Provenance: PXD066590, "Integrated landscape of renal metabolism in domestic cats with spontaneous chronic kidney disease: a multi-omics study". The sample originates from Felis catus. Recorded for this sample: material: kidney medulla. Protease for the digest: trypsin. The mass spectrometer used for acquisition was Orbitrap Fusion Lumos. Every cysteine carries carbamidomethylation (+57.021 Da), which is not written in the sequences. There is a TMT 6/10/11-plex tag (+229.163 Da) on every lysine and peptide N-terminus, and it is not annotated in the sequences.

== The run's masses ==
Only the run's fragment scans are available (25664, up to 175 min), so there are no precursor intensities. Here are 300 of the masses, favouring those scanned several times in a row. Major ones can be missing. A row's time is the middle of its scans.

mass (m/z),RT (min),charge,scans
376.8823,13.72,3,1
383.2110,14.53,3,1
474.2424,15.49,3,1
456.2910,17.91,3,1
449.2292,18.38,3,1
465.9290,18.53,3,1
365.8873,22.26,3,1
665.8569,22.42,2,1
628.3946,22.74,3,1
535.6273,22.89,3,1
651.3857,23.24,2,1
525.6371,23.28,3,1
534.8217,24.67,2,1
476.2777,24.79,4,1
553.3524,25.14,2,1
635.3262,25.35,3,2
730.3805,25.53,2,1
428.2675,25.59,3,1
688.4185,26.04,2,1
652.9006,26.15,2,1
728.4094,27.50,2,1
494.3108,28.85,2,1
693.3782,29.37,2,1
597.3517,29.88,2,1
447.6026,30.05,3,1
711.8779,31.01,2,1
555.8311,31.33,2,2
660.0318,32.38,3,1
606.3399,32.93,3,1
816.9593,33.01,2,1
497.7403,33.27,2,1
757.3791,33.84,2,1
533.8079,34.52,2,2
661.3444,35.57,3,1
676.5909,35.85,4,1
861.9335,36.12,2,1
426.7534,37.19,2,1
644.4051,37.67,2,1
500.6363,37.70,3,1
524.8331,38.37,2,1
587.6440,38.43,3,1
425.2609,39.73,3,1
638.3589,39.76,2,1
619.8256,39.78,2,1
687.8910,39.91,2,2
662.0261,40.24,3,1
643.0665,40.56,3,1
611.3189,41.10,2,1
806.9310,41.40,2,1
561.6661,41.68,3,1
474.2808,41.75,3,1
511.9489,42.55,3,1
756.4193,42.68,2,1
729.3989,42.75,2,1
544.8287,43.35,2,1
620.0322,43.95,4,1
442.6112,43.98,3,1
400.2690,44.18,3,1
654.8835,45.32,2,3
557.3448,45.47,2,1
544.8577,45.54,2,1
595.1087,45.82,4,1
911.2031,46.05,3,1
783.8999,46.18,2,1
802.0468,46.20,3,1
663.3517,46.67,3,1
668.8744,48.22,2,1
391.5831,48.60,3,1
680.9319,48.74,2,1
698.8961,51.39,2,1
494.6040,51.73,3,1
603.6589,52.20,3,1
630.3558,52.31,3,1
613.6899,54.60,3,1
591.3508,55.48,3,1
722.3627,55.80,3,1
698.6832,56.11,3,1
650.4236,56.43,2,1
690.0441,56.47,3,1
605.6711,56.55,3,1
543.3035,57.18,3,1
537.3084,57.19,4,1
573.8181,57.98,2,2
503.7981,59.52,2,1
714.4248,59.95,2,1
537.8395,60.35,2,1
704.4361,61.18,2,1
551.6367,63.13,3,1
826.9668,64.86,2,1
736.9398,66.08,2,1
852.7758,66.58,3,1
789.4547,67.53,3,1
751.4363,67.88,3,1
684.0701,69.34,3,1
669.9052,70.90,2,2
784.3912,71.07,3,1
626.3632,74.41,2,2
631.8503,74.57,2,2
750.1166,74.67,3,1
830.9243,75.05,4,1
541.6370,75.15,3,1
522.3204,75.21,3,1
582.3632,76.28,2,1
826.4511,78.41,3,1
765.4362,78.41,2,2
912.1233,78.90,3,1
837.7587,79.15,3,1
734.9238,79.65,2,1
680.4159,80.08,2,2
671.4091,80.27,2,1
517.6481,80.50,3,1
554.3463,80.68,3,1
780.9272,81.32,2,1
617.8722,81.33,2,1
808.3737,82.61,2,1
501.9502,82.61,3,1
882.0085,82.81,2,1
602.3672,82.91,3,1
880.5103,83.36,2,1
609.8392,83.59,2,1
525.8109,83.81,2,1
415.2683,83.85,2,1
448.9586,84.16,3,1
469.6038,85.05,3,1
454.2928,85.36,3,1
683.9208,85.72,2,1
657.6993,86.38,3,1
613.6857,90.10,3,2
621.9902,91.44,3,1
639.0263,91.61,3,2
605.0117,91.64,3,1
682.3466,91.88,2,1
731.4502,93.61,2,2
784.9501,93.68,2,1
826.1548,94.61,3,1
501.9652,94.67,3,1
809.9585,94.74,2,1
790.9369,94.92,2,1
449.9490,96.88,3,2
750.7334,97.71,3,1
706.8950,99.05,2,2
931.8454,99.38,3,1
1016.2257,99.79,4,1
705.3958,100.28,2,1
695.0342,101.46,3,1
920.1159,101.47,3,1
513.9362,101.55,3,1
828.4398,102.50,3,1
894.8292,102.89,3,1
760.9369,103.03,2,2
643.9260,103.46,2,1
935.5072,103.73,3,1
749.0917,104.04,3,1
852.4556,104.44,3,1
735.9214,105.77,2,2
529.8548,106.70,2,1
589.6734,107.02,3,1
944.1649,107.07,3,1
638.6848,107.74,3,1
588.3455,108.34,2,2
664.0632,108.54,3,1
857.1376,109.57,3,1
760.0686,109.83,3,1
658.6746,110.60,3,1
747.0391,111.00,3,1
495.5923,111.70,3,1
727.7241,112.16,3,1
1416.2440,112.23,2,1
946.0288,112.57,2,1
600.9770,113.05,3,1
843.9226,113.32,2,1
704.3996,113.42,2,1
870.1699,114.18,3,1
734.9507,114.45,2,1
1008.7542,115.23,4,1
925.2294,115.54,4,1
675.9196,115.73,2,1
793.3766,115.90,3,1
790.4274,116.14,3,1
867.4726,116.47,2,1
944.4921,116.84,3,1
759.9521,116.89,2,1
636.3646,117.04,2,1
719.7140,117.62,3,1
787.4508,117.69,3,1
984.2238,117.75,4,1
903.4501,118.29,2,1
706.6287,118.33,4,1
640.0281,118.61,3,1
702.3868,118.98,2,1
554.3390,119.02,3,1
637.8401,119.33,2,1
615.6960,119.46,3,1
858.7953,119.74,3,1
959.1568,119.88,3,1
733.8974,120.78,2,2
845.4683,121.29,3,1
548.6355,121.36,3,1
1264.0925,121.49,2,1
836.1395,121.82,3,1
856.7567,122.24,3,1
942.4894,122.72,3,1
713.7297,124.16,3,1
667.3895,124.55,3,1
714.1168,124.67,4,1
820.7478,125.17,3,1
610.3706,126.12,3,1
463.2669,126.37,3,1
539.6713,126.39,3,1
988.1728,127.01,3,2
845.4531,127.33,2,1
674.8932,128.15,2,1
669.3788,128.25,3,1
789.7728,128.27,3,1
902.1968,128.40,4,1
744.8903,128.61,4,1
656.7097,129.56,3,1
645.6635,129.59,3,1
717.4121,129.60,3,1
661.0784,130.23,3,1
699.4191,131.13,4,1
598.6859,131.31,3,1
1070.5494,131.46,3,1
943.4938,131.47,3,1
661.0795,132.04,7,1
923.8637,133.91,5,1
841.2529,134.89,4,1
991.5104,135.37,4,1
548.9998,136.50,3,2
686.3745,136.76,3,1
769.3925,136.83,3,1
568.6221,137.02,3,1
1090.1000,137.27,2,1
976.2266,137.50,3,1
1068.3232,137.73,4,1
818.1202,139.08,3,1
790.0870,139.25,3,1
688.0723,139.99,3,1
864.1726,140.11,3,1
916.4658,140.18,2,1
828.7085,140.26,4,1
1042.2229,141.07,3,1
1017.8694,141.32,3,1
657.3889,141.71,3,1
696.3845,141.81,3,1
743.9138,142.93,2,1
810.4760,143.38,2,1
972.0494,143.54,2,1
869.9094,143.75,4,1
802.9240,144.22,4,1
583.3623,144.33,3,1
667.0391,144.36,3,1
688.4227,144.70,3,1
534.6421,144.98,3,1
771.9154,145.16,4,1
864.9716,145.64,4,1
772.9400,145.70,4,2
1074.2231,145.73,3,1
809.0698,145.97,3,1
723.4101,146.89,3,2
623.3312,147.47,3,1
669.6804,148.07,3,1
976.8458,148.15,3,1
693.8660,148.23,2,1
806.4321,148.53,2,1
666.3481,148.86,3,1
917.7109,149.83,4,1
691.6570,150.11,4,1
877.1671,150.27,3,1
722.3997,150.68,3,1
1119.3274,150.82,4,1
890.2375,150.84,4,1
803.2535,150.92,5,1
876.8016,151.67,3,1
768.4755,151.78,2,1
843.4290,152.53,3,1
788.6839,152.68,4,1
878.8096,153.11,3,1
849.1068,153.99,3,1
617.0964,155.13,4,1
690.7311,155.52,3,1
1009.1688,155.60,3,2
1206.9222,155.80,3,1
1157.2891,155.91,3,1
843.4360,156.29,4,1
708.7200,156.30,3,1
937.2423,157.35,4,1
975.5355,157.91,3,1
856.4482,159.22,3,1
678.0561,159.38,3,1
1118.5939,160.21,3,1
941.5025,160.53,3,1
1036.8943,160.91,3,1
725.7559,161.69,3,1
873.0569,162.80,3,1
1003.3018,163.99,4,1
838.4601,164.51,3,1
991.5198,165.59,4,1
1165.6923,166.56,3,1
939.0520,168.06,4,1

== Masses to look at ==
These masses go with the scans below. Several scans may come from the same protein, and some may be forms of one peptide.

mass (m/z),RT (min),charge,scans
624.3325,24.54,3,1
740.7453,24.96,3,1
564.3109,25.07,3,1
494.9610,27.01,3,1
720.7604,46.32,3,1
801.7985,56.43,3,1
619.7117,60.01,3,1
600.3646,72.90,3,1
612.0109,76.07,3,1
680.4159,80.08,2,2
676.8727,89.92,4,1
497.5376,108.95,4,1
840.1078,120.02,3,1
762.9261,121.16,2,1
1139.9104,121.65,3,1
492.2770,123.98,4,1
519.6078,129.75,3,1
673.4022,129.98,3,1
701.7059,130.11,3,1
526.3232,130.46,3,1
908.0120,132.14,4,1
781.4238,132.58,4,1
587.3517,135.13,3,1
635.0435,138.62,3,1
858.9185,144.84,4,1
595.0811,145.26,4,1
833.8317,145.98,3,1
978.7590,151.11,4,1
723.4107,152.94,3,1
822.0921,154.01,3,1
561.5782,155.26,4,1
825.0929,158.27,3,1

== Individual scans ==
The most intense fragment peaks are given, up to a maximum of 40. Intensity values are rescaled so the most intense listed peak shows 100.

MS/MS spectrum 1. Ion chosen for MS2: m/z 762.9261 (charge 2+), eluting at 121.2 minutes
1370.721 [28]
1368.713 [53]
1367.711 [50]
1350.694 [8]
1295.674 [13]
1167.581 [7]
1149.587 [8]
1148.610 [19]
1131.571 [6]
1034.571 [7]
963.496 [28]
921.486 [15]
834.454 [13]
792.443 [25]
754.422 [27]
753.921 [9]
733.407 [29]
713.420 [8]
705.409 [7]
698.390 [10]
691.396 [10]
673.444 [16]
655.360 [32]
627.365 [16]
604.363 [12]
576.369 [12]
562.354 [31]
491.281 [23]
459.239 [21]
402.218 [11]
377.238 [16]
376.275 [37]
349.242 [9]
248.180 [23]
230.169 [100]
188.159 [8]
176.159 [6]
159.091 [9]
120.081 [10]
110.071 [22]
Assignments:
mz,ion
376.275,y1 +K
562.354,y2 +W
691.396,y3 +E
792.443,y4 +T
921.486,y5 +E
1034.571,y6 +L
1148.610,y7 +N
377.238,b1 +F
491.281,b2 +N
604.363,b3 +L
733.407,b4 +E
834.454,b5 +T
963.496,b6 +E
1131.571,b7-H2O
349.242,a1
576.369,a3
705.409,a4
753.921,prec-H2O++
120.081,imm(F)
159.091,imm(W)
230.169,whole tag
Top candidate: FNLETEWK, probability 99%

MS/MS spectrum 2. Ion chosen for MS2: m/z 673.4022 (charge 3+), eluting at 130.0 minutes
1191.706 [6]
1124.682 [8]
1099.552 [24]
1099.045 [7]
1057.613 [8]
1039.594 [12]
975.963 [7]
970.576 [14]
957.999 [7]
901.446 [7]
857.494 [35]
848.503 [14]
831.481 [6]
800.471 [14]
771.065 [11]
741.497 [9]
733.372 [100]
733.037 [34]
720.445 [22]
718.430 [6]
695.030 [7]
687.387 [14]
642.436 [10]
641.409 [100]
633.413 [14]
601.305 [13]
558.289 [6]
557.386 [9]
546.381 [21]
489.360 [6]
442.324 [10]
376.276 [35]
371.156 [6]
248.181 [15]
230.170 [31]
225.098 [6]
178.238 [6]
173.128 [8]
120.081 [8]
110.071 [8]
Assignments:
mz,ion
376.276,y1 +K
489.360,y2 +I
546.381,y3 +G
633.413,y4 +S
720.445,y5 +S
848.503,y6 +Q
687.387,b4
800.471,b5 +L
857.494,b6 +G
970.576,b7 +I
1057.613,b8 +S
831.481,y6-NH3
1039.594,b8-H2O
230.170,whole tag
Top candidate: QLESLGISLQSSGIK, probability 99%

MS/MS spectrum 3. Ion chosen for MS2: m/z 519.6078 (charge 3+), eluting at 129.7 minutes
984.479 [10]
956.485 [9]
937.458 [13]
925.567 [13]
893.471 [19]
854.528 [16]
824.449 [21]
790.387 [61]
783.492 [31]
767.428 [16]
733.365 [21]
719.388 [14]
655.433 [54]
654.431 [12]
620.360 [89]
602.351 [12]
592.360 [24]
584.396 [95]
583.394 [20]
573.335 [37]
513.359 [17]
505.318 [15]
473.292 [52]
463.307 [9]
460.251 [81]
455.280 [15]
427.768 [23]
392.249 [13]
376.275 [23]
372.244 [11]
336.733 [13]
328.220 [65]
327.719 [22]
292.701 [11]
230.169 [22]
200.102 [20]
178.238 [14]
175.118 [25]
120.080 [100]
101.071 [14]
Assignments:
mz,ion
175.118,y1 +R
460.251,y4 +GID
573.335,y5 +I
733.365,y6 +C
790.387,y7 +G
937.458,y8 +F
372.244,b2 +AA
473.292,b3 +T
620.360,b4 +F
767.428,b5 +F
824.449,b6 +G
984.479,b7 +C
455.280,b3-H2O
602.351,b4-H2O
956.485,a7
120.080,imm(F)
230.169,whole tag
Top candidate: AATFFGCIGIDR, probability 99%

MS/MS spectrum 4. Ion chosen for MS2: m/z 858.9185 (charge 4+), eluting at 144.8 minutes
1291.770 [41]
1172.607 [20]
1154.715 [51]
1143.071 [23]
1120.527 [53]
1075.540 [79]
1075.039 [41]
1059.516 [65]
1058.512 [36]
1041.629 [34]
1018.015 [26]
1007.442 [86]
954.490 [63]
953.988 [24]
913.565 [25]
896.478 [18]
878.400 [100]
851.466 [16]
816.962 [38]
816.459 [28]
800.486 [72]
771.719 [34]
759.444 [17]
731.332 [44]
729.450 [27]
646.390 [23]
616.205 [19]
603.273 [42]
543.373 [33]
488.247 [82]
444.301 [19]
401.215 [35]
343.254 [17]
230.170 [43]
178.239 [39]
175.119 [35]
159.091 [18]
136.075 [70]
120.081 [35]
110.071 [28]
Assignments: -
Top candidate: none found

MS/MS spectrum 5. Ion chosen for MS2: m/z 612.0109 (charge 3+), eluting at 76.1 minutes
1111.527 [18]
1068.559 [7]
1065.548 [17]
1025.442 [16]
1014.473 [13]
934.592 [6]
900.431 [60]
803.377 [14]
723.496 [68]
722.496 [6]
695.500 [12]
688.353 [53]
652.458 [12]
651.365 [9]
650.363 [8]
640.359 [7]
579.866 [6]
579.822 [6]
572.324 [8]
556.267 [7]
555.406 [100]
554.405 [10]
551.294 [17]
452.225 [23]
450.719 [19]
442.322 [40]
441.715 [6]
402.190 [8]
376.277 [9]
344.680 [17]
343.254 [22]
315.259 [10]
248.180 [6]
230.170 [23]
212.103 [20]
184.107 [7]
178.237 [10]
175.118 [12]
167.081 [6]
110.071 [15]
Assignments:
mz,ion
175.118,y1 +R
452.225,y4 +GGY
551.294,y5 +V
688.353,y6 +H
344.680,y6++
803.377,y7 +D
402.190,y7++
900.431,y8 +P
450.719,y8++
1014.473,y9 +N
1111.527,y10 +P
556.267,y10++
343.254,b1 +I
442.322,b2 +V
555.406,b3 +L
652.458,b4 +P
723.496,b5 +A
934.592,b7 +PN
441.715,y8-H2O++
315.259,a1
695.500,a5
184.107,PN-CO internal
212.103,PN internal
110.071,imm(H)
230.170,whole tag
Top candidate: IVLPAPNPDHVGGYR, probability 99%

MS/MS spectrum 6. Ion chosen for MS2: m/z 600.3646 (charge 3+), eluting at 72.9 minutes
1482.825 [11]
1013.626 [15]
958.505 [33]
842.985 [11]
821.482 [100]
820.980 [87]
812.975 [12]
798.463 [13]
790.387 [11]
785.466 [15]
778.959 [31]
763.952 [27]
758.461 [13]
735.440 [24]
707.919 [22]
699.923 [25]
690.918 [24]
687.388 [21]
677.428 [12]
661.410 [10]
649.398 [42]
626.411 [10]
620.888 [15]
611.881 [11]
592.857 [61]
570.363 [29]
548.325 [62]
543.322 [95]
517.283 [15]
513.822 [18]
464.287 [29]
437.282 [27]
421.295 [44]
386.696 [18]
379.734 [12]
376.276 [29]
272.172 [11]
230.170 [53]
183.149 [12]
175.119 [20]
Assignments:
mz,ion
175.119,y1 +R
272.172,y2 +P
421.295,y5++ +VKL
1013.626,y7 +GD
677.428,y11++
517.283,b3 +SEA
687.388,b5 +LG
958.505,b8 +VGD
707.919,b10++ +VK
230.170,whole tag
Top candidate: SEALGVGDVKLPR, probability 99%

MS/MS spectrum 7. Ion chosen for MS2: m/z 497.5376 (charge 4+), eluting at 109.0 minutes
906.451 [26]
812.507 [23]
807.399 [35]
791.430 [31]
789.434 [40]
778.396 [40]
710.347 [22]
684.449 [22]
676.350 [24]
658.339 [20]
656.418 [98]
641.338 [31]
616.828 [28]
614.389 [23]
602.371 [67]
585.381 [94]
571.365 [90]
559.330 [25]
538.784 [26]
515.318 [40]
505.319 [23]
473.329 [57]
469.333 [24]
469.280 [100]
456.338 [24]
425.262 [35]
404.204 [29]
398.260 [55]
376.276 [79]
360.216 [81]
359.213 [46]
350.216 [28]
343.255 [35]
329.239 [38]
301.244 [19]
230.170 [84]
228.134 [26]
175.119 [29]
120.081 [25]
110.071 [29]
Assignments:
mz,ion
175.119,y1 +R
425.262,y3 +HL
641.338,y5 +TD
778.396,y6 +H
906.451,y7 +Q
538.784,y9++ +AV
616.828,y11++ +GV
343.255,b1 +L
456.338,b2 +L
585.381,b3 +E
656.418,b4 +A
812.507,b6 +VG
228.134,AVG internal
110.071,imm(H)
230.170,whole tag
Top candidate: LLEAVGVAVQHTDHLR, probability 99%

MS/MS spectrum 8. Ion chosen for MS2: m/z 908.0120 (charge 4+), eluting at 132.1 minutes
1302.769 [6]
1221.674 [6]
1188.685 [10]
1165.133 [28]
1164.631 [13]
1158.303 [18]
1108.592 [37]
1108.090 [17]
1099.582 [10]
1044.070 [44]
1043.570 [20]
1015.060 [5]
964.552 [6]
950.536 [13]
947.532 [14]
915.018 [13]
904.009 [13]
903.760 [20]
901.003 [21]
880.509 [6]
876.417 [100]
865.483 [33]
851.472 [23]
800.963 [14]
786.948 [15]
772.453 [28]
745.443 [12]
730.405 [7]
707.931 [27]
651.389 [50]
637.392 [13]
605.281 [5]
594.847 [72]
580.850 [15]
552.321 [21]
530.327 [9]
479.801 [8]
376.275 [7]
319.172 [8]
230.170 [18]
Assignments:
mz,ion
376.275,y1 +K
947.532,y8
552.321,y9++ +R
730.405,y12++ +QID
786.948,y13++ +I
851.472,y14++ +E
901.003,y15++ +V
950.536,y16++ +V
1015.060,y17++ +E
1043.570,y18++ +G
1108.090,y19++ +E
1164.631,y20++ +I
479.801,b4++
530.327,b5++ +T
1188.685,b6 +E
594.847,b6++
651.389,b7++ +I
707.931,b8++ +I
772.453,b9++ +E
800.963,b10++ +G
865.483,b11++ +E
915.018,b12++ +V
964.552,b13++ +V
1099.582,y19-NH3++
903.760,prec-NH3++++
230.170,whole tag
904.009,prec-NH3++++ isotope
1044.070,y18++ isotope
1108.592,y19++ isotope
1165.133,y20++ isotope
Top candidate: IKEETEIIEGEVVEIQIDRPATGTGSK, probability 99%

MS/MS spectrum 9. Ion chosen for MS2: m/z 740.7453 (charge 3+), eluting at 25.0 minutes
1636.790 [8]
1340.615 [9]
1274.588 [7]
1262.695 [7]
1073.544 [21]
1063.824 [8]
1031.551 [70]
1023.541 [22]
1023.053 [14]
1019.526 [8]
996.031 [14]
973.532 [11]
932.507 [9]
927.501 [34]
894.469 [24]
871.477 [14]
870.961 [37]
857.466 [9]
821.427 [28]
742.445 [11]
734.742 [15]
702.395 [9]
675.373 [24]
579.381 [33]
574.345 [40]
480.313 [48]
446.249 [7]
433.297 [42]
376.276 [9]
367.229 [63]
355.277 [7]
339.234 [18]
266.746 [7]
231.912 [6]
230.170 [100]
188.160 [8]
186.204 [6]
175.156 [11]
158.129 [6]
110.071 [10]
Assignments:
mz,ion
376.276,y1 +K
433.297,y2 +G
574.345,y6++
675.373,y8++ +SD
821.427,y10++ +YE
870.961,y11++ +V
927.501,y12++ +L
367.229,b1 +H
480.313,b2 +L
579.381,b3 +V
742.445,b4 +Y
1073.544,b7 +ESD
894.469,b11++
339.234,a1
734.742,prec-H2O+++
110.071,imm(H)
230.170,whole tag
Top candidate: HLVYESDQNKDGK, probability 99%

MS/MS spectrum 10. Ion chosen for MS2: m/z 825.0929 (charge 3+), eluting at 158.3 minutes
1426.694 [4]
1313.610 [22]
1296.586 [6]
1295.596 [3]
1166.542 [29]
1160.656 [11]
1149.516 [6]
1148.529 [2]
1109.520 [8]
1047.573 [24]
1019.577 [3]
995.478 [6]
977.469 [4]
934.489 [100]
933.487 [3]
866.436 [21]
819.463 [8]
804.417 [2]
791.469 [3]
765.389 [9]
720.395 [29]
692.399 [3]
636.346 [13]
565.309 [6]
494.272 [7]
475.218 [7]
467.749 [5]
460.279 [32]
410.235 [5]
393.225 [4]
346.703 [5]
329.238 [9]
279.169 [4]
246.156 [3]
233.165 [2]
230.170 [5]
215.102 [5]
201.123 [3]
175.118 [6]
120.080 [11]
Assignments:
mz,ion
175.118,y1 +R
246.156,y2 +A
393.225,y3 +F
494.272,y4 +T
565.309,y5 +A
636.346,y6 +A
765.389,y7 +E
866.436,y8 +T
995.478,y9 +E
1109.520,y10 +N
1166.542,y11 +G
1313.610,y12 +F
1426.694,y13 +L
329.238,b1 +V
460.279,b2 +M
720.395,b4 +PY
819.463,b5 +V
934.489,b6 +D
1047.573,b7 +I
1160.656,b8 +L
977.469,y9-H2O
1148.529,y11-H2O
1149.516,y11-NH3
1295.596,y12-H2O
1296.586,y12-NH3
692.399,a4
791.469,a5
1019.577,a7
215.102,VD internal
475.218,PYVD internal
120.080,imm(F)
230.170,whole tag
Top candidate: VMPYVDILFGNETEAATFAR, probability 99%

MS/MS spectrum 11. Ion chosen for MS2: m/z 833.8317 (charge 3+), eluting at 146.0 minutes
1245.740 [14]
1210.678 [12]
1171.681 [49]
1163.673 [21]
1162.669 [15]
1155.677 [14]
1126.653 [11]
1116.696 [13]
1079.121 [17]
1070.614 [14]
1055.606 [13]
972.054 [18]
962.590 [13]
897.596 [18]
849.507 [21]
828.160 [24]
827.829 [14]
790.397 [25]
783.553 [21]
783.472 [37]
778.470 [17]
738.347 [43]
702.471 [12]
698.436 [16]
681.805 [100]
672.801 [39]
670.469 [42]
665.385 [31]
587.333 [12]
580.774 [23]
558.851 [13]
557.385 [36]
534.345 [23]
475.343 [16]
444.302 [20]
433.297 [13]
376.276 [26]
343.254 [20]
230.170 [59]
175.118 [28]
Assignments:
mz,ion
175.118,y1 +R
1116.696,y8
558.851,y8++
1245.740,y9 +E
972.054,y15++
1079.121,y17++ +TI
343.254,b1 +L
444.302,b2 +T
557.385,b3 +I
670.469,b4 +L
783.553,b5 +L
897.596,b6 +N
1155.677,b8 +EE
1070.614,y17-NH3++
827.829,prec-H2O+++
828.160,prec-NH3+++
230.170,whole tag
Top candidate: LTILLNEEVESGKEVVLR, probability 99%

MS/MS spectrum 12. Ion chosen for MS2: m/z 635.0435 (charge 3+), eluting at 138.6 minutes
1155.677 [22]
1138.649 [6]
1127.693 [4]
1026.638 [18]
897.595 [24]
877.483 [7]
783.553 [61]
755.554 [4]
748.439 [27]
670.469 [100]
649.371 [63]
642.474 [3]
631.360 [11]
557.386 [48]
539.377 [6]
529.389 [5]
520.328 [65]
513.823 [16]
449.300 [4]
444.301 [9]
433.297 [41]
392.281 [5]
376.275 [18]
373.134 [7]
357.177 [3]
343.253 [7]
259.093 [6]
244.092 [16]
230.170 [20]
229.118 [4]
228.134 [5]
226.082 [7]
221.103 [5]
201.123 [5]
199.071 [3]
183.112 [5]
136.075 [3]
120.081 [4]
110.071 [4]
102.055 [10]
Relative to scan 11, the neutral mass is about 596.36 Da lighter. Shared peaks include that scan's b1, b2, b3, b4, b5, b6 and b8. Shifted by that mass: that scan's y8 to 520.328 (y3 here), y9 to 649.371 (y4 here).
Assignments:
mz,ion
376.275,y1 +K
433.297,y2 +G
520.328,y3 +S
649.371,y4 +E
748.439,y5 +V
877.483,y6 +E
343.253,b1 +L
444.301,b2 +T
557.386,b3 +I
670.469,b4 +L
783.553,b5 +L
897.595,b6 +N
1026.638,b7 +E
1155.677,b8 +E
631.360,y4-H2O
539.377,b3-H2O
1138.649,b8-NH3
529.389,a3
642.474,a4
755.554,a5
1127.693,a8
201.123,EV-CO internal
226.082,NE-H2O internal
228.134,LN internal
229.118,EV internal
244.092,NE internal
259.093,EE internal
357.177,LNE internal
373.134,NEE internal
102.055,imm(E)
230.170,whole tag
Top candidate: LTILLNEEVESGK, probability 99%

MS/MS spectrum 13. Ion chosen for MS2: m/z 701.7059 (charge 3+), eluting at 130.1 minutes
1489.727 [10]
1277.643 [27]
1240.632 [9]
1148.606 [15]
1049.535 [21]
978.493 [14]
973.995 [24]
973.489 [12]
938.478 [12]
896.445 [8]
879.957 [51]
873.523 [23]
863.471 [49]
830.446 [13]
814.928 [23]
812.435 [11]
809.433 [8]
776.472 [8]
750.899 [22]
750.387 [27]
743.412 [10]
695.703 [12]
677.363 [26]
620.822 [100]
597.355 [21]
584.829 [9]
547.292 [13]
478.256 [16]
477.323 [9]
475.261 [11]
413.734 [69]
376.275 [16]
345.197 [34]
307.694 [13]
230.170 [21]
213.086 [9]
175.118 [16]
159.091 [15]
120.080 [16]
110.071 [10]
Assignments:
mz,ion
175.118,y1 +R
475.261,y4 +ATQ
750.387,y6 +FQ
863.471,y7 +L
978.493,y8 +D
1049.535,y9 +A
1148.606,y10 +V
1277.643,y11 +E
1489.727,y13 +PD
879.957,y15++ +LR
345.197,b1 +D
307.694,b3++ +LR
413.734,b5++ +PD
478.256,b6++ +E
1240.632,b9 +VAD
620.822,b9++
677.363,b10++ +L
750.899,b11++ +F
814.928,b12++ +Q
597.355,b3-NH3
809.433,b5-NH3
938.478,b6-NH3
695.703,prec-H2O+++
213.086,PD internal
120.080,imm(F)
230.170,whole tag
Top candidate: DLRPDEVADLFQATQR, probability 99%

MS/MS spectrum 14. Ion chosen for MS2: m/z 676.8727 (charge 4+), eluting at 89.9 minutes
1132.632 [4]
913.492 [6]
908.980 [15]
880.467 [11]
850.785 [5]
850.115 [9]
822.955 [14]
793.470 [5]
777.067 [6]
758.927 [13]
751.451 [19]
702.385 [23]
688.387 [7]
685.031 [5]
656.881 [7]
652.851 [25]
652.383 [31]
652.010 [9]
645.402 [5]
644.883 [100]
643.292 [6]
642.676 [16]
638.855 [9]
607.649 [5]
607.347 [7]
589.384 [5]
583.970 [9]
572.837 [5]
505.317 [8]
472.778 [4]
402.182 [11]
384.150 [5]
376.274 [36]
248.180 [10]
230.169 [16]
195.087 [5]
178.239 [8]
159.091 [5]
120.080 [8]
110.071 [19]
Assignments:
mz,ion
376.274,y1 +K
505.317,y2 +E
652.383,y3 +F
751.451,y4 +V
472.778,b6++
572.837,b8++ +IS
652.851,b9++ +C
702.385,b10++ +V
758.927,b11++ +L
822.955,b12++ +Q
880.467,b13++ +D
908.980,b14++ +G
652.010,b15+++ +H
685.031,b16+++ +V
777.067,b18+++ +FE
195.087,GH internal
110.071,imm(H)
120.080,imm(F)
230.169,whole tag
Top candidate: KEGGGGISCVLQDGHVFEK, probability 99%

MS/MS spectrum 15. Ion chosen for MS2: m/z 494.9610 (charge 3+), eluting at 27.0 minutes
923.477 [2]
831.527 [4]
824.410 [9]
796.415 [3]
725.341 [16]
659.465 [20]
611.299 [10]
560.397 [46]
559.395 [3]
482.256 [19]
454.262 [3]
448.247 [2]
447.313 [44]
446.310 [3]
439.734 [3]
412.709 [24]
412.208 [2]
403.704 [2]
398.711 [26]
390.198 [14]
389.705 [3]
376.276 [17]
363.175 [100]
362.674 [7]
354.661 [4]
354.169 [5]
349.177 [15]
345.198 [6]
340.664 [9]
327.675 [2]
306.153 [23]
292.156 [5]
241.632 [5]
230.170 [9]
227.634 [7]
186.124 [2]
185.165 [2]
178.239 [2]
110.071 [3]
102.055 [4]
Assignments:
mz,ion
376.276,y1 +K
447.313,y2 +A
560.397,y3 +I
659.465,y4 +V
345.198,b1 +D
482.256,b2 +H
241.632,b2++
611.299,b3 +E
306.153,b3++
725.341,b4 +N
363.175,b4++
824.410,b5 +V
412.709,b5++
923.477,b6 +V
354.169,b4-H2O++
354.661,b4-NH3++
403.704,b5-H2O++
454.262,a2
796.415,a5
102.055,imm(E)
110.071,imm(H)
230.170,whole tag
Top candidate: DHENVVIAK, probability 99%

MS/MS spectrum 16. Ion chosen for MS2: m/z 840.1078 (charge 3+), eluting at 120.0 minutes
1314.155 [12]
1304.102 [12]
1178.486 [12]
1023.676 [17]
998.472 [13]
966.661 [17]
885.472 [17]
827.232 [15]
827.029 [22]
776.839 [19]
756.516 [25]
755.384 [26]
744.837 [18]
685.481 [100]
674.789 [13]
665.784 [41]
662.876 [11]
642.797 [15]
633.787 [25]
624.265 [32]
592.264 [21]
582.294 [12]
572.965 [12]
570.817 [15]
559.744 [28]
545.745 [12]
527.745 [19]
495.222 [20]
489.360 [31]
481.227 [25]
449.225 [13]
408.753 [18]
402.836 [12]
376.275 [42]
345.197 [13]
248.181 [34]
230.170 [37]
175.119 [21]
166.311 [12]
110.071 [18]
Assignments:
mz,ion
376.275,y1 +K
489.360,y2 +I
685.481,y4 +PV
756.516,y5 +A
966.661,y7 +PL
1023.676,y8 +G
345.197,b1 +D
495.222,b6++
559.744,b7++ +E
624.265,b8++ +E
674.789,b9++ +T
776.839,b11++ +FG
665.784,b9-H2O++
110.071,imm(H)
230.170,whole tag
Top candidate: DM[+15.9949]LCSHEETFGPLAPVIK, probability 99%

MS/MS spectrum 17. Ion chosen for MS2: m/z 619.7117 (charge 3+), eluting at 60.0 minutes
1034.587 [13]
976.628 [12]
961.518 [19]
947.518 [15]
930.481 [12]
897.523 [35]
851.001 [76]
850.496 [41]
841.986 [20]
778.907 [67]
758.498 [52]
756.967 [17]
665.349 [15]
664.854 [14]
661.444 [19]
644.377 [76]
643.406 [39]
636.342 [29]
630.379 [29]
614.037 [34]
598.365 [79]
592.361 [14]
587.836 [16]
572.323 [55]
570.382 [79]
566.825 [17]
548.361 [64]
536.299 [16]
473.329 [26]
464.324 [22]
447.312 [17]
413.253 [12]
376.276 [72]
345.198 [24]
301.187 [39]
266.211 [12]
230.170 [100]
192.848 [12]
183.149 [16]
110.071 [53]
Assignments:
mz,ion
376.276,y1 +K
473.329,y2 +P
570.382,y3 +P
464.324,y4++ +K
643.406,y7++ +PNF
756.967,y9++ +LN
345.198,b1 +D
572.323,b3 +LN
930.481,b6 +PNF
644.377,b7++ +K
614.037,prec-NH3+++
230.170,whole tag
Top candidate: DLNPNFKPPK, probability 99%
Probably co-isolated: VIM[+15.9949]VTGDHPITAK [z=3] - y2 447.312, y3 548.361, y4 661.444, y5 758.498, b7 961.518

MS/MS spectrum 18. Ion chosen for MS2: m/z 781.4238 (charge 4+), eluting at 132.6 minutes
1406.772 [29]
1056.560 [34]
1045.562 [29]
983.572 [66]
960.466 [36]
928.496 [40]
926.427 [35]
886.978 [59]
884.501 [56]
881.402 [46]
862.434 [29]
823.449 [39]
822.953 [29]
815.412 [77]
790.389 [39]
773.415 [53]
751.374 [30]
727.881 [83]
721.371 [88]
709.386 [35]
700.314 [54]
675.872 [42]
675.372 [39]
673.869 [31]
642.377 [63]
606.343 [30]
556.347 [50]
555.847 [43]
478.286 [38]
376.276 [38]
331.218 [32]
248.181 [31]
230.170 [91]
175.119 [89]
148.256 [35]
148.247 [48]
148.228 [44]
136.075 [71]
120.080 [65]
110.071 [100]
Assignments:
mz,ion
175.119,y1 +R
815.412,y6
928.496,y7 +L
1056.560,y8 +Q
675.372,y11++ +PPV
642.377,b5
884.501,b7 +LE
983.572,b8 +V
673.869,b11++ +PEH
709.386,b12++ +A
773.415,b13++ +Q
822.953,b14++ +V
886.978,b15++ +Q
110.071,imm(H)
120.080,imm(F)
230.170,whole tag
675.872,y11++ isotope
823.449,b14++ isotope
Top candidate: GLGGQLEVPEHAQVQPPVQLQDLFHR with an M+1 precursor, probability 90%

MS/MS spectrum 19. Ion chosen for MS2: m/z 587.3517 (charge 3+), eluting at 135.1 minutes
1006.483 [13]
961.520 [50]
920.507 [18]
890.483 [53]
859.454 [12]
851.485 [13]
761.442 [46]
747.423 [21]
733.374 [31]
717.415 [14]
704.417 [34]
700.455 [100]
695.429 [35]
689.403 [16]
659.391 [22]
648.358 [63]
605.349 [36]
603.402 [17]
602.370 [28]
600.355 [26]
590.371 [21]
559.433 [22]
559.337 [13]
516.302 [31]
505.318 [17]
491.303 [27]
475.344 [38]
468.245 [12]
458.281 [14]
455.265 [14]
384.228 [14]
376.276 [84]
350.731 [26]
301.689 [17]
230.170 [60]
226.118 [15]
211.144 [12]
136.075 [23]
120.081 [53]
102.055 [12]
Assignments:
mz,ion
376.276,y1 +K
475.344,y2 +V
603.402,y3 +Q
700.455,y4 +P
350.731,y4++
648.358,b4
761.442,b5 +L
890.483,b6 +E
961.520,b7 +A
491.303,y7-H2O++
226.118,PQ internal
102.055,imm(E)
230.170,whole tag
Top candidate: MSSILEAVPQVK, probability 99%
Probably co-isolated: VEFVFSYGPEK [z=3] - b2 458.281, y2 505.318, y3 602.370, b3 605.349, y4 659.391, b4 704.417, b5 851.485

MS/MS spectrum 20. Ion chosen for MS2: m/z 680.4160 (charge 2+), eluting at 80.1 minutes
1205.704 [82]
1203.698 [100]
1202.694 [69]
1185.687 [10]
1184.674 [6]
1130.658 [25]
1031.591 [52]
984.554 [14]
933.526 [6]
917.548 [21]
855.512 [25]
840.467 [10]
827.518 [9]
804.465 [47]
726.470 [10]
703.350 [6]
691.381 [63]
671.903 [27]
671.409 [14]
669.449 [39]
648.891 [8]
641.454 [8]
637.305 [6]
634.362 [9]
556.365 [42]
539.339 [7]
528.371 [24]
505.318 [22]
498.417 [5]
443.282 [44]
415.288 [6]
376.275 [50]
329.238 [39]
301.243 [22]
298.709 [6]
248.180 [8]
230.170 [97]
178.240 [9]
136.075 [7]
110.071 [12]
Assignments:
mz,ion
376.275,y1 +K
505.318,y2 +E
634.362,y3 +E
691.381,y4 +G
804.465,y5 +L
917.548,y6 +L
1031.591,y7 +N
329.238,b1 +V
443.282,b2 +N
556.365,b3 +L
669.449,b4 +L
726.470,b5 +G
855.512,b6 +E
984.554,b7 +E
539.339,b3-NH3
301.243,a1
415.288,a2
528.371,a3
641.454,a4
827.518,a6
671.409,prec-H2O++
671.903,prec-NH3++
230.170,whole tag
Top candidate: VNLLGEEK, probability 99%

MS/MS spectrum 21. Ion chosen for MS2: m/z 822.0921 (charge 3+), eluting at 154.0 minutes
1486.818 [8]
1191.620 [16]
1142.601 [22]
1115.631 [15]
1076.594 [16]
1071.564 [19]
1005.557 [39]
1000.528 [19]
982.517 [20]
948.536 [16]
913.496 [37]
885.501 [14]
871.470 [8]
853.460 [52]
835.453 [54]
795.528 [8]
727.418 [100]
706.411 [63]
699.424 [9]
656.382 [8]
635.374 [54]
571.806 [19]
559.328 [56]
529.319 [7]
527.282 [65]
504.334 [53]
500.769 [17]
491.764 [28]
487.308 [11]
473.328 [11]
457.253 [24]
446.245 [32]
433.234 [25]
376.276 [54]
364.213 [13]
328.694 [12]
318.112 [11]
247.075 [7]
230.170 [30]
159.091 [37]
Assignments:
mz,ion
376.276,y1 +K
504.334,y2 +Q
635.374,y3 +M
706.411,y4 +A
835.453,y5 +E
948.536,y6 +L
1005.557,y7 +G
1076.594,y8 +A
1191.620,y9 +D
446.245,b2 +TD
559.328,b3 +L
656.382,b4 +P
727.418,b5 +A
913.496,b6 +W
1000.528,b7 +S
1071.564,b8 +A
1142.601,b9 +A
487.308,y2-NH3
982.517,b7-H2O
699.424,a5
885.501,a6
247.075,MD internal
318.112,AMD internal
159.091,imm(W)
230.170,whole tag
Top candidate: TDLPAWSAAMDAGLEAMQK, probability 99%

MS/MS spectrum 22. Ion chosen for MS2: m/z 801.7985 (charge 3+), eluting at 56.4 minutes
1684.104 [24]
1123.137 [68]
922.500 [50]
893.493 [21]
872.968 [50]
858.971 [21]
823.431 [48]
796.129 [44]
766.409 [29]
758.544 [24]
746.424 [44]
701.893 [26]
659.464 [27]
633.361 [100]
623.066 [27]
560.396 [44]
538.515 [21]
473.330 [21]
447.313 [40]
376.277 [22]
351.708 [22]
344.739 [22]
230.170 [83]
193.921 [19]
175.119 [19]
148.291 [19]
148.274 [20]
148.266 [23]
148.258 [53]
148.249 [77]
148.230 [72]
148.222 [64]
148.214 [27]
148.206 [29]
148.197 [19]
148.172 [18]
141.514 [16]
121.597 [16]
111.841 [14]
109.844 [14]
Compared with scan 15, the neutral mass is about 920.51 Da heavier. Shared peaks include that scan's y1, y2, y3 and y4. Moved by the same mass, divided by the ion's charge: scan 15's b2++ to 701.893 (b8++ here), b3++ to 766.409 (b9++ here), b4++ to 823.431 (b10++ here), b5++ to 872.968 (b11++ here).
Assignments:
mz,ion
376.277,y1 +K
447.313,y2 +A
560.396,y3 +I
659.464,y4 +V
758.544,y5 +V
633.361,b7++
701.893,b8++ +H
766.409,b9++ +E
823.431,b10++ +N
872.968,b11++ +V
922.500,b12++ +V
796.129,prec-NH3+++
230.170,whole tag
Top candidate: LGETYKDHENVVIAK, probability 99%

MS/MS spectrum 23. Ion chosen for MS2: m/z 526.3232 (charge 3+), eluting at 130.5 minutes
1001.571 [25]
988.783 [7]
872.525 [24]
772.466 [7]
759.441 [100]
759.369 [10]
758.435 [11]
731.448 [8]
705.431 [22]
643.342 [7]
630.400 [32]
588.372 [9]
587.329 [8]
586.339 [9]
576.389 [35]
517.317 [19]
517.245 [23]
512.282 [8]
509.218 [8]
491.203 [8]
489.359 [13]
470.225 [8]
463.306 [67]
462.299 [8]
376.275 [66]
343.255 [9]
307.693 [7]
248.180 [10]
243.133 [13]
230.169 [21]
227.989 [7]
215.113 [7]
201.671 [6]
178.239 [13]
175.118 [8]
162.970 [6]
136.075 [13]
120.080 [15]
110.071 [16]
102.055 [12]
Assignments:
mz,ion
376.275,y1 +K
463.306,y2 +S
576.389,y3 +L
705.431,y4 +E
343.255,b1 +L
517.317,b3 +SS
630.400,b4 +L
759.441,b5 +E
872.525,b6 +L
1001.571,b7 +E
731.448,a5
243.133,LE internal
102.055,imm(E)
230.169,whole tag
Top candidate: LSSLELELSK, probability 99%

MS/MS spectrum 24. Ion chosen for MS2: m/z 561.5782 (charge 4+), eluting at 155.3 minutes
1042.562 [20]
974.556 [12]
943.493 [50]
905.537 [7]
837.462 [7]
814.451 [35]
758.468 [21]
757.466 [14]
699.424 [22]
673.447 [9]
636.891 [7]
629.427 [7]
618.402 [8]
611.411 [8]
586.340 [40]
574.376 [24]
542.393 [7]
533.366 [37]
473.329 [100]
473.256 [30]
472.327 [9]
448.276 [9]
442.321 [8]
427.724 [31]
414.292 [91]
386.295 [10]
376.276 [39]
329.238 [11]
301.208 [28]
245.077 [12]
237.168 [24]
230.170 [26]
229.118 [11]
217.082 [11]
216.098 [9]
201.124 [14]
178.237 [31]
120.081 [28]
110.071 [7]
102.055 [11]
Assignments:
mz,ion
376.276,y1 +K
473.329,y2 +P
237.168,y2++
574.376,y3 +T
673.447,y4 +V
473.256,b2 +NE
586.340,b3 +I
699.424,b4 +L
814.451,b5 +D
943.493,b6 +E
1042.562,b7 +V
201.124,IS internal
216.098,SQ internal
217.082,DE-CO internal
229.118,LD internal
245.077,DE internal
102.055,imm(E)
230.170,whole tag
Top candidate: NEILDEVISLSQVTPK, probability 99%

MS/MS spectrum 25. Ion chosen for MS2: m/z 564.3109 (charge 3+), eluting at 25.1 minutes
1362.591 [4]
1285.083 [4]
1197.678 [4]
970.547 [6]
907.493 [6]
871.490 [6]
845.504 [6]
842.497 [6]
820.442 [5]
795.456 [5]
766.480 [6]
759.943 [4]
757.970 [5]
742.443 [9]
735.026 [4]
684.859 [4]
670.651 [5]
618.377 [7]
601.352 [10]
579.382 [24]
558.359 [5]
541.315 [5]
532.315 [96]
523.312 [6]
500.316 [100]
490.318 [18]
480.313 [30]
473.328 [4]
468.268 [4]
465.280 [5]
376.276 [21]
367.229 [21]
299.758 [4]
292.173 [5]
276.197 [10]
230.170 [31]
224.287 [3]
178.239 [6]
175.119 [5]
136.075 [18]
Relative to scan 9, the neutral mass is about 529.30 Da lighter. Shared peaks include scan 9's b1, b2, b3, b4 and y1.
Assignments:
mz,ion
376.276,y1 +K
490.318,y2 +N
618.377,y3 +Q
820.442,y5 +SD
367.229,b1 +H
480.313,b2 +L
579.382,b3 +V
742.443,b4 +Y
871.490,b5 +E
601.352,y3-NH3
136.075,imm(Y)
230.170,whole tag
Top candidate: HLVYESDQNK, probability 99%

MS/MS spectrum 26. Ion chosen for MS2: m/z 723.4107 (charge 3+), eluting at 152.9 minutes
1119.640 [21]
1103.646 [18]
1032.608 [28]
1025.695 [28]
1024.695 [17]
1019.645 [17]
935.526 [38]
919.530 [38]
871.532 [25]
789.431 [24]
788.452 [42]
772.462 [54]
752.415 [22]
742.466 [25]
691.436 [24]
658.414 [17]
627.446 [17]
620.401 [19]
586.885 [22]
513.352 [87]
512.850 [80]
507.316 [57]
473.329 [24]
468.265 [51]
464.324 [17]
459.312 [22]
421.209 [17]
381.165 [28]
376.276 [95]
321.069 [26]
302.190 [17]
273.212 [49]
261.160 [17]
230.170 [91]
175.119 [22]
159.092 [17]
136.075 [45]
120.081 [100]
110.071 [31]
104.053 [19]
Assignments:
mz,ion
376.276,y1 +K
507.316,y2 +M
620.401,y3 +L
691.436,y4 +A
788.452,b5
935.526,b6 +F
1119.640,b8 +LA
302.190,y3-NH3++
104.053,imm(M)
120.081,imm(F)
230.170,whole tag
Top candidate: ILM[+15.9949]ANFLAQTEALMK, probability 99%

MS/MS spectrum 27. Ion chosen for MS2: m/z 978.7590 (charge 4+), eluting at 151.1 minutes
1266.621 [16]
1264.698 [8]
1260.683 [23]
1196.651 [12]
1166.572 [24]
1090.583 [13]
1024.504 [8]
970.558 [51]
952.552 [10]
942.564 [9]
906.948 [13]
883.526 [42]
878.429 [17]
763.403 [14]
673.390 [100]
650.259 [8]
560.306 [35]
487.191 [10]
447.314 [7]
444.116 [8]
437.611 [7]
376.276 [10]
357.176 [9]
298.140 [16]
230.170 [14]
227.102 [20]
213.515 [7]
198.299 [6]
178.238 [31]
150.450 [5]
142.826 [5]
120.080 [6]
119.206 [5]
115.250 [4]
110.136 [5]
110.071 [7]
Assignments:
mz,ion
376.276,y1 +K
763.403,y4 +EEE
878.429,y5 +D
1090.583,y7 +LV
1260.683,y9 +GI
906.948,y13++
1166.572,y18++
1266.621,y20++ +SL
560.306,b3 +CGL
673.390,b4 +L
883.526,b6 +PI
970.558,b7 +S
1196.651,b9 +PE
952.552,b7-H2O
942.564,a7
227.102,PE internal
298.140,PEA internal
357.176,GEVA internal
487.191,AYHD internal
110.071,imm(H)
230.170,whole tag
Top candidate: CGLLPISPEALSLGEVAYHDYHGILVDEEEK, probability 90%

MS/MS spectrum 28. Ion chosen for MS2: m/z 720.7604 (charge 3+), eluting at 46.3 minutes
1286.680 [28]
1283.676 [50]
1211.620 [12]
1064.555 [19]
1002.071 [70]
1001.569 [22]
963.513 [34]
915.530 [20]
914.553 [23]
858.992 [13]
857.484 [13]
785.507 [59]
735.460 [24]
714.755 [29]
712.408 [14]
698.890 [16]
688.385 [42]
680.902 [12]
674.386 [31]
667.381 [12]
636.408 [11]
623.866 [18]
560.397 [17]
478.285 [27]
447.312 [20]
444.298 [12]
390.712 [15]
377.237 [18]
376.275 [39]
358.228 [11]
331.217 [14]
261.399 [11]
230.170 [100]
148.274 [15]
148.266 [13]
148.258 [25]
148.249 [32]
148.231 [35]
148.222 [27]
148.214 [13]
Assignments:
mz,ion
376.275,y1 +K
447.312,y2 +A
560.397,y3 +I
785.507,y5 +PQ
914.553,y6 +E
636.408,y7++ +K
735.460,y9++ +PT
858.992,y11++ +SC
915.530,y12++ +L
331.217,b1 +T
444.298,b2 +L
623.866,b7++
688.385,b8++ +E
857.484,b11++ +PQI
714.755,prec-H2O+++
230.170,whole tag
Top candidate: TLSCPTKEPQIAK, probability 99%

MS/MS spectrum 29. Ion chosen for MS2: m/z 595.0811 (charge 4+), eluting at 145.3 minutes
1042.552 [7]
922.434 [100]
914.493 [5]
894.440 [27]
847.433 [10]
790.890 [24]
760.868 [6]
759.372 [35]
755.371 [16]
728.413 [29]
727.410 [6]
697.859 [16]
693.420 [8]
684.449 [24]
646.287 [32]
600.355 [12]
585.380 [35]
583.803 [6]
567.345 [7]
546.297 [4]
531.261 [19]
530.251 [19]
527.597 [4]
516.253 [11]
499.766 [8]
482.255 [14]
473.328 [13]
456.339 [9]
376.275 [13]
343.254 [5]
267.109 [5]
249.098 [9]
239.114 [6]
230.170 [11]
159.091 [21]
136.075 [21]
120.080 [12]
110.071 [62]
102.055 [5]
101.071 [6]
Assignments:
mz,ion
583.803,y9++
697.859,y11++ +LD
755.371,y12++ +D
790.890,y13++ +A
527.597,y13+++
847.433,y14++ +L
343.254,b1 +L
456.339,b2 +L
585.380,b3 +E
684.449,b4 +V
922.434,y7-NH3
239.114,HE-CO internal
249.098,HE-H2O internal
267.109,HE internal
101.071,imm(Q)
102.055,imm(E)
110.071,imm(H)
230.170,whole tag
Top candidate: LLEVLADLDRAHEELQQR, probability 90%

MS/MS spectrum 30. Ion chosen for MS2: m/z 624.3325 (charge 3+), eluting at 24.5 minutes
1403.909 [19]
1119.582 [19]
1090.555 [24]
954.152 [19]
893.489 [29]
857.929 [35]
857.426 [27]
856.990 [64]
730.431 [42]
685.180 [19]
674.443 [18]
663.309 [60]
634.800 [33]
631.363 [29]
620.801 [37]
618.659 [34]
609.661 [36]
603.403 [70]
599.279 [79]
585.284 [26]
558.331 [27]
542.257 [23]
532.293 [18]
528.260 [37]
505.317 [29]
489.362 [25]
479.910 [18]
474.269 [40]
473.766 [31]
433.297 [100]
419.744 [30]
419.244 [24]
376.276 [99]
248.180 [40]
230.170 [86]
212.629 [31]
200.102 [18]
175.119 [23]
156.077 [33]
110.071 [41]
Assignments:
mz,ion
376.276,y1 +K
433.297,y2 +G
603.403,y4 +GI
674.443,y5 +A
542.257,b7++
599.279,b8++ +N
634.800,b9++ +A
663.309,b10++ +G
618.659,prec-NH3+++
230.170,whole tag
Top candidate: DRGTYTCNAGIGK, probability 99%

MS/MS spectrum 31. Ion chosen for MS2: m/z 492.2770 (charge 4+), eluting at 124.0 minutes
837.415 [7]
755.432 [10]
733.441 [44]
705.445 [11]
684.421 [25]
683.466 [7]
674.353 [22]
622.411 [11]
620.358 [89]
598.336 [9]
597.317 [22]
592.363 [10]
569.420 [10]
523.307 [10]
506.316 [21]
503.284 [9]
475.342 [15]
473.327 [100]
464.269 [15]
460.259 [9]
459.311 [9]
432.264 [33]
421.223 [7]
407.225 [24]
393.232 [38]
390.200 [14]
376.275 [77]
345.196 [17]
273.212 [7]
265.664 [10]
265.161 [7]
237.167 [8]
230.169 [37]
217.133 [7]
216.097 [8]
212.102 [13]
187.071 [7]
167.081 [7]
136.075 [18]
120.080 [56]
Assignments:
mz,ion
376.275,y1 +K
473.327,y2 +P
237.167,y2++
684.421,y4 +PN
393.232,b1 +Y
506.316,b2 +L
620.358,b3 +N
733.441,b4 +I
592.363,a3
705.445,a4
187.071,GE internal
212.102,PN internal
216.097,SQ internal
120.080,imm(F)
136.075,imm(Y)
230.169,whole tag
Top candidate: YLNIFGESQPNPK with an M+1 precursor, probability 99%

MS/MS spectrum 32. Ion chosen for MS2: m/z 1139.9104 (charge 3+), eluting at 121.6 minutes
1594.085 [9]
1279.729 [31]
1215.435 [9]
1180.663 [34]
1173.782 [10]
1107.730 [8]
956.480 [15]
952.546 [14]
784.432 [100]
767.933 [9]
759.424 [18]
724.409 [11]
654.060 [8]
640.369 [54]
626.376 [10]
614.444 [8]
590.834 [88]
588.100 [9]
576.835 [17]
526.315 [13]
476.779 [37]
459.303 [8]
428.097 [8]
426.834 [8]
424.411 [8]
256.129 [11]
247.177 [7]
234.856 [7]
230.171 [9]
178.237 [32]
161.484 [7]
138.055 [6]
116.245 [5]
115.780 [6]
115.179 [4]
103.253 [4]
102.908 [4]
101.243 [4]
Assignments:
mz,ion
784.432,y8
956.480,y10 +GD
952.546,b4
476.779,b4++
526.315,b5++ +V
1180.663,b6 +E
590.834,b6++
1279.729,b7 +V
640.369,b7++
724.409,b9++ +PA
767.933,b10++ +S
759.424,b10-NH3++
256.129,PAS internal
230.171,whole tag
Top candidate: KYSDVEVPASVTGYSFASDGDPGTGSPLR, probability 90%

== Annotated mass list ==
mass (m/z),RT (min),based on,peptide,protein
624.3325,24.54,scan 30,DRGTYTCNAGIGK,PECAM1
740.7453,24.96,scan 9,HLVYESDQNKDGK,CALU
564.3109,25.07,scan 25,HLVYESDQNK,CALU
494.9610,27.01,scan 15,DHENVVIAK,P4HB
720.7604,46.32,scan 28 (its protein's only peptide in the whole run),TLSCPTKEPQIAK,POGLUT3 (rests on one peptide)
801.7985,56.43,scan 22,LGETYKDHENVVIAK,P4HB
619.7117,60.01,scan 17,DLNPNFKPPK,NARS1
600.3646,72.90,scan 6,SEALGVGDVKLPR,TES
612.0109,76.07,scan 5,IVLPAPNPDHVGGYR,SLC25A13
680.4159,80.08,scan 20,VNLLGEEK,REEP5
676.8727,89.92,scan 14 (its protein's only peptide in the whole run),KEGGGGISCVLQDGHVFEK,CPOX (rests on one peptide)
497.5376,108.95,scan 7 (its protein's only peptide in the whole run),LLEAVGVAVQHTDHLR,GLNE1 (or a close relative) (rests on one peptide)
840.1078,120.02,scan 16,DM[+15.9949]LCSHEETFGPLAPVIK,ALDH5A1
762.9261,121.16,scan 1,FNLETEWK,OPA1
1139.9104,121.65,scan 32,KYSDVEVPASVTGYSFASDGDPGTGSPLR,ADD1
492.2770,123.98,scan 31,YLNIFGESQPNPK with an M+1 precursor,SLC25A13
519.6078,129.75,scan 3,AATFFGCIGIDR,ADK
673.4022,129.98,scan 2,QLESLGISLQSSGIK,KIF13B
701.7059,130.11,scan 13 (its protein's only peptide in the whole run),DLRPDEVADLFQATQR,C20orf27 (rests on one peptide)
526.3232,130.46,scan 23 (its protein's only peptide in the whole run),LSSLELELSK,VARS2 (rests on one peptide)
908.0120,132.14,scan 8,IKEETEIIEGEVVEIQIDRPATGTGSK,RUVBL2
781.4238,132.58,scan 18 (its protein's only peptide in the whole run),GLGGQLEVPEHAQVQPPVQLQDLFHR with an M+1 precursor,WDR81 (rests on one peptide)
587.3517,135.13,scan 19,MSSILEAVPQVK,GMPR
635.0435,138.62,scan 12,LTILLNEEVESGK,PECAM1
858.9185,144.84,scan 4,no label,-
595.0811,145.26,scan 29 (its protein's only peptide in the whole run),LLEVLADLDRAHEELQQR,RASAL1 (rests on one peptide)
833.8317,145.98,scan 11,LTILLNEEVESGKEVVLR,PECAM1
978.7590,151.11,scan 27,CGLLPISPEALSLGEVAYHDYHGILVDEEEK,ADD1
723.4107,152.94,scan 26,ILM[+15.9949]ANFLAQTEALMK,GPI
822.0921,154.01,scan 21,TDLPAWSAAMDAGLEAMQK,TKFC
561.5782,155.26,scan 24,NEILDEVISLSQVTPK,OPA1
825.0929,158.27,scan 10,VMPYVDILFGNETEAATFAR,ADK

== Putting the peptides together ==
- Scans 1 and 24: 2 peptides of Dynamin-like GTPase OPA1, mitochondrial (OPA1, A0ABI7ZJL2). These scans cover residues 627-634 and 654-669 of its 1015 residues.
- Scans 3 and 10: 2 peptides of Adenosine kinase (ADK, A0ABI8A0N5). These scans cover residues 125-136 and 255-274 of its 387 residues.
- Scans 5 and 31: 2 peptides of EF-hand domain-containing protein (SLC25A13, A0ABI7WB65). These scans cover residues 60-72 and 643-657 of its 691 residues.
- Scans 9 and 25: 2 peptides of Calumenin (CALU, A0ABI7WYY8). These scans cover residues 280-292 of its 323 residues.
- Scans 11, 12 and 30: 3 peptides of Platelet endothelial cell adhesion molecule (PECAM1, A0ABI7ZV61). These scans cover residues 380-392 and 505-522 of its 764 residues.
- Scans 15 and 22: 2 peptides of Protein disulfide-isomerase (P4HB, A0ABI7YP54). These scans cover residues 412-426 of its 510 residues.
- Scans 27 and 32: 2 peptides of Class II aldolase/adducin N-terminal domain-containing protein (ADD1, A0ABI7ZW12). These scans cover residues 253-283 and 406-434 of its 739 residues.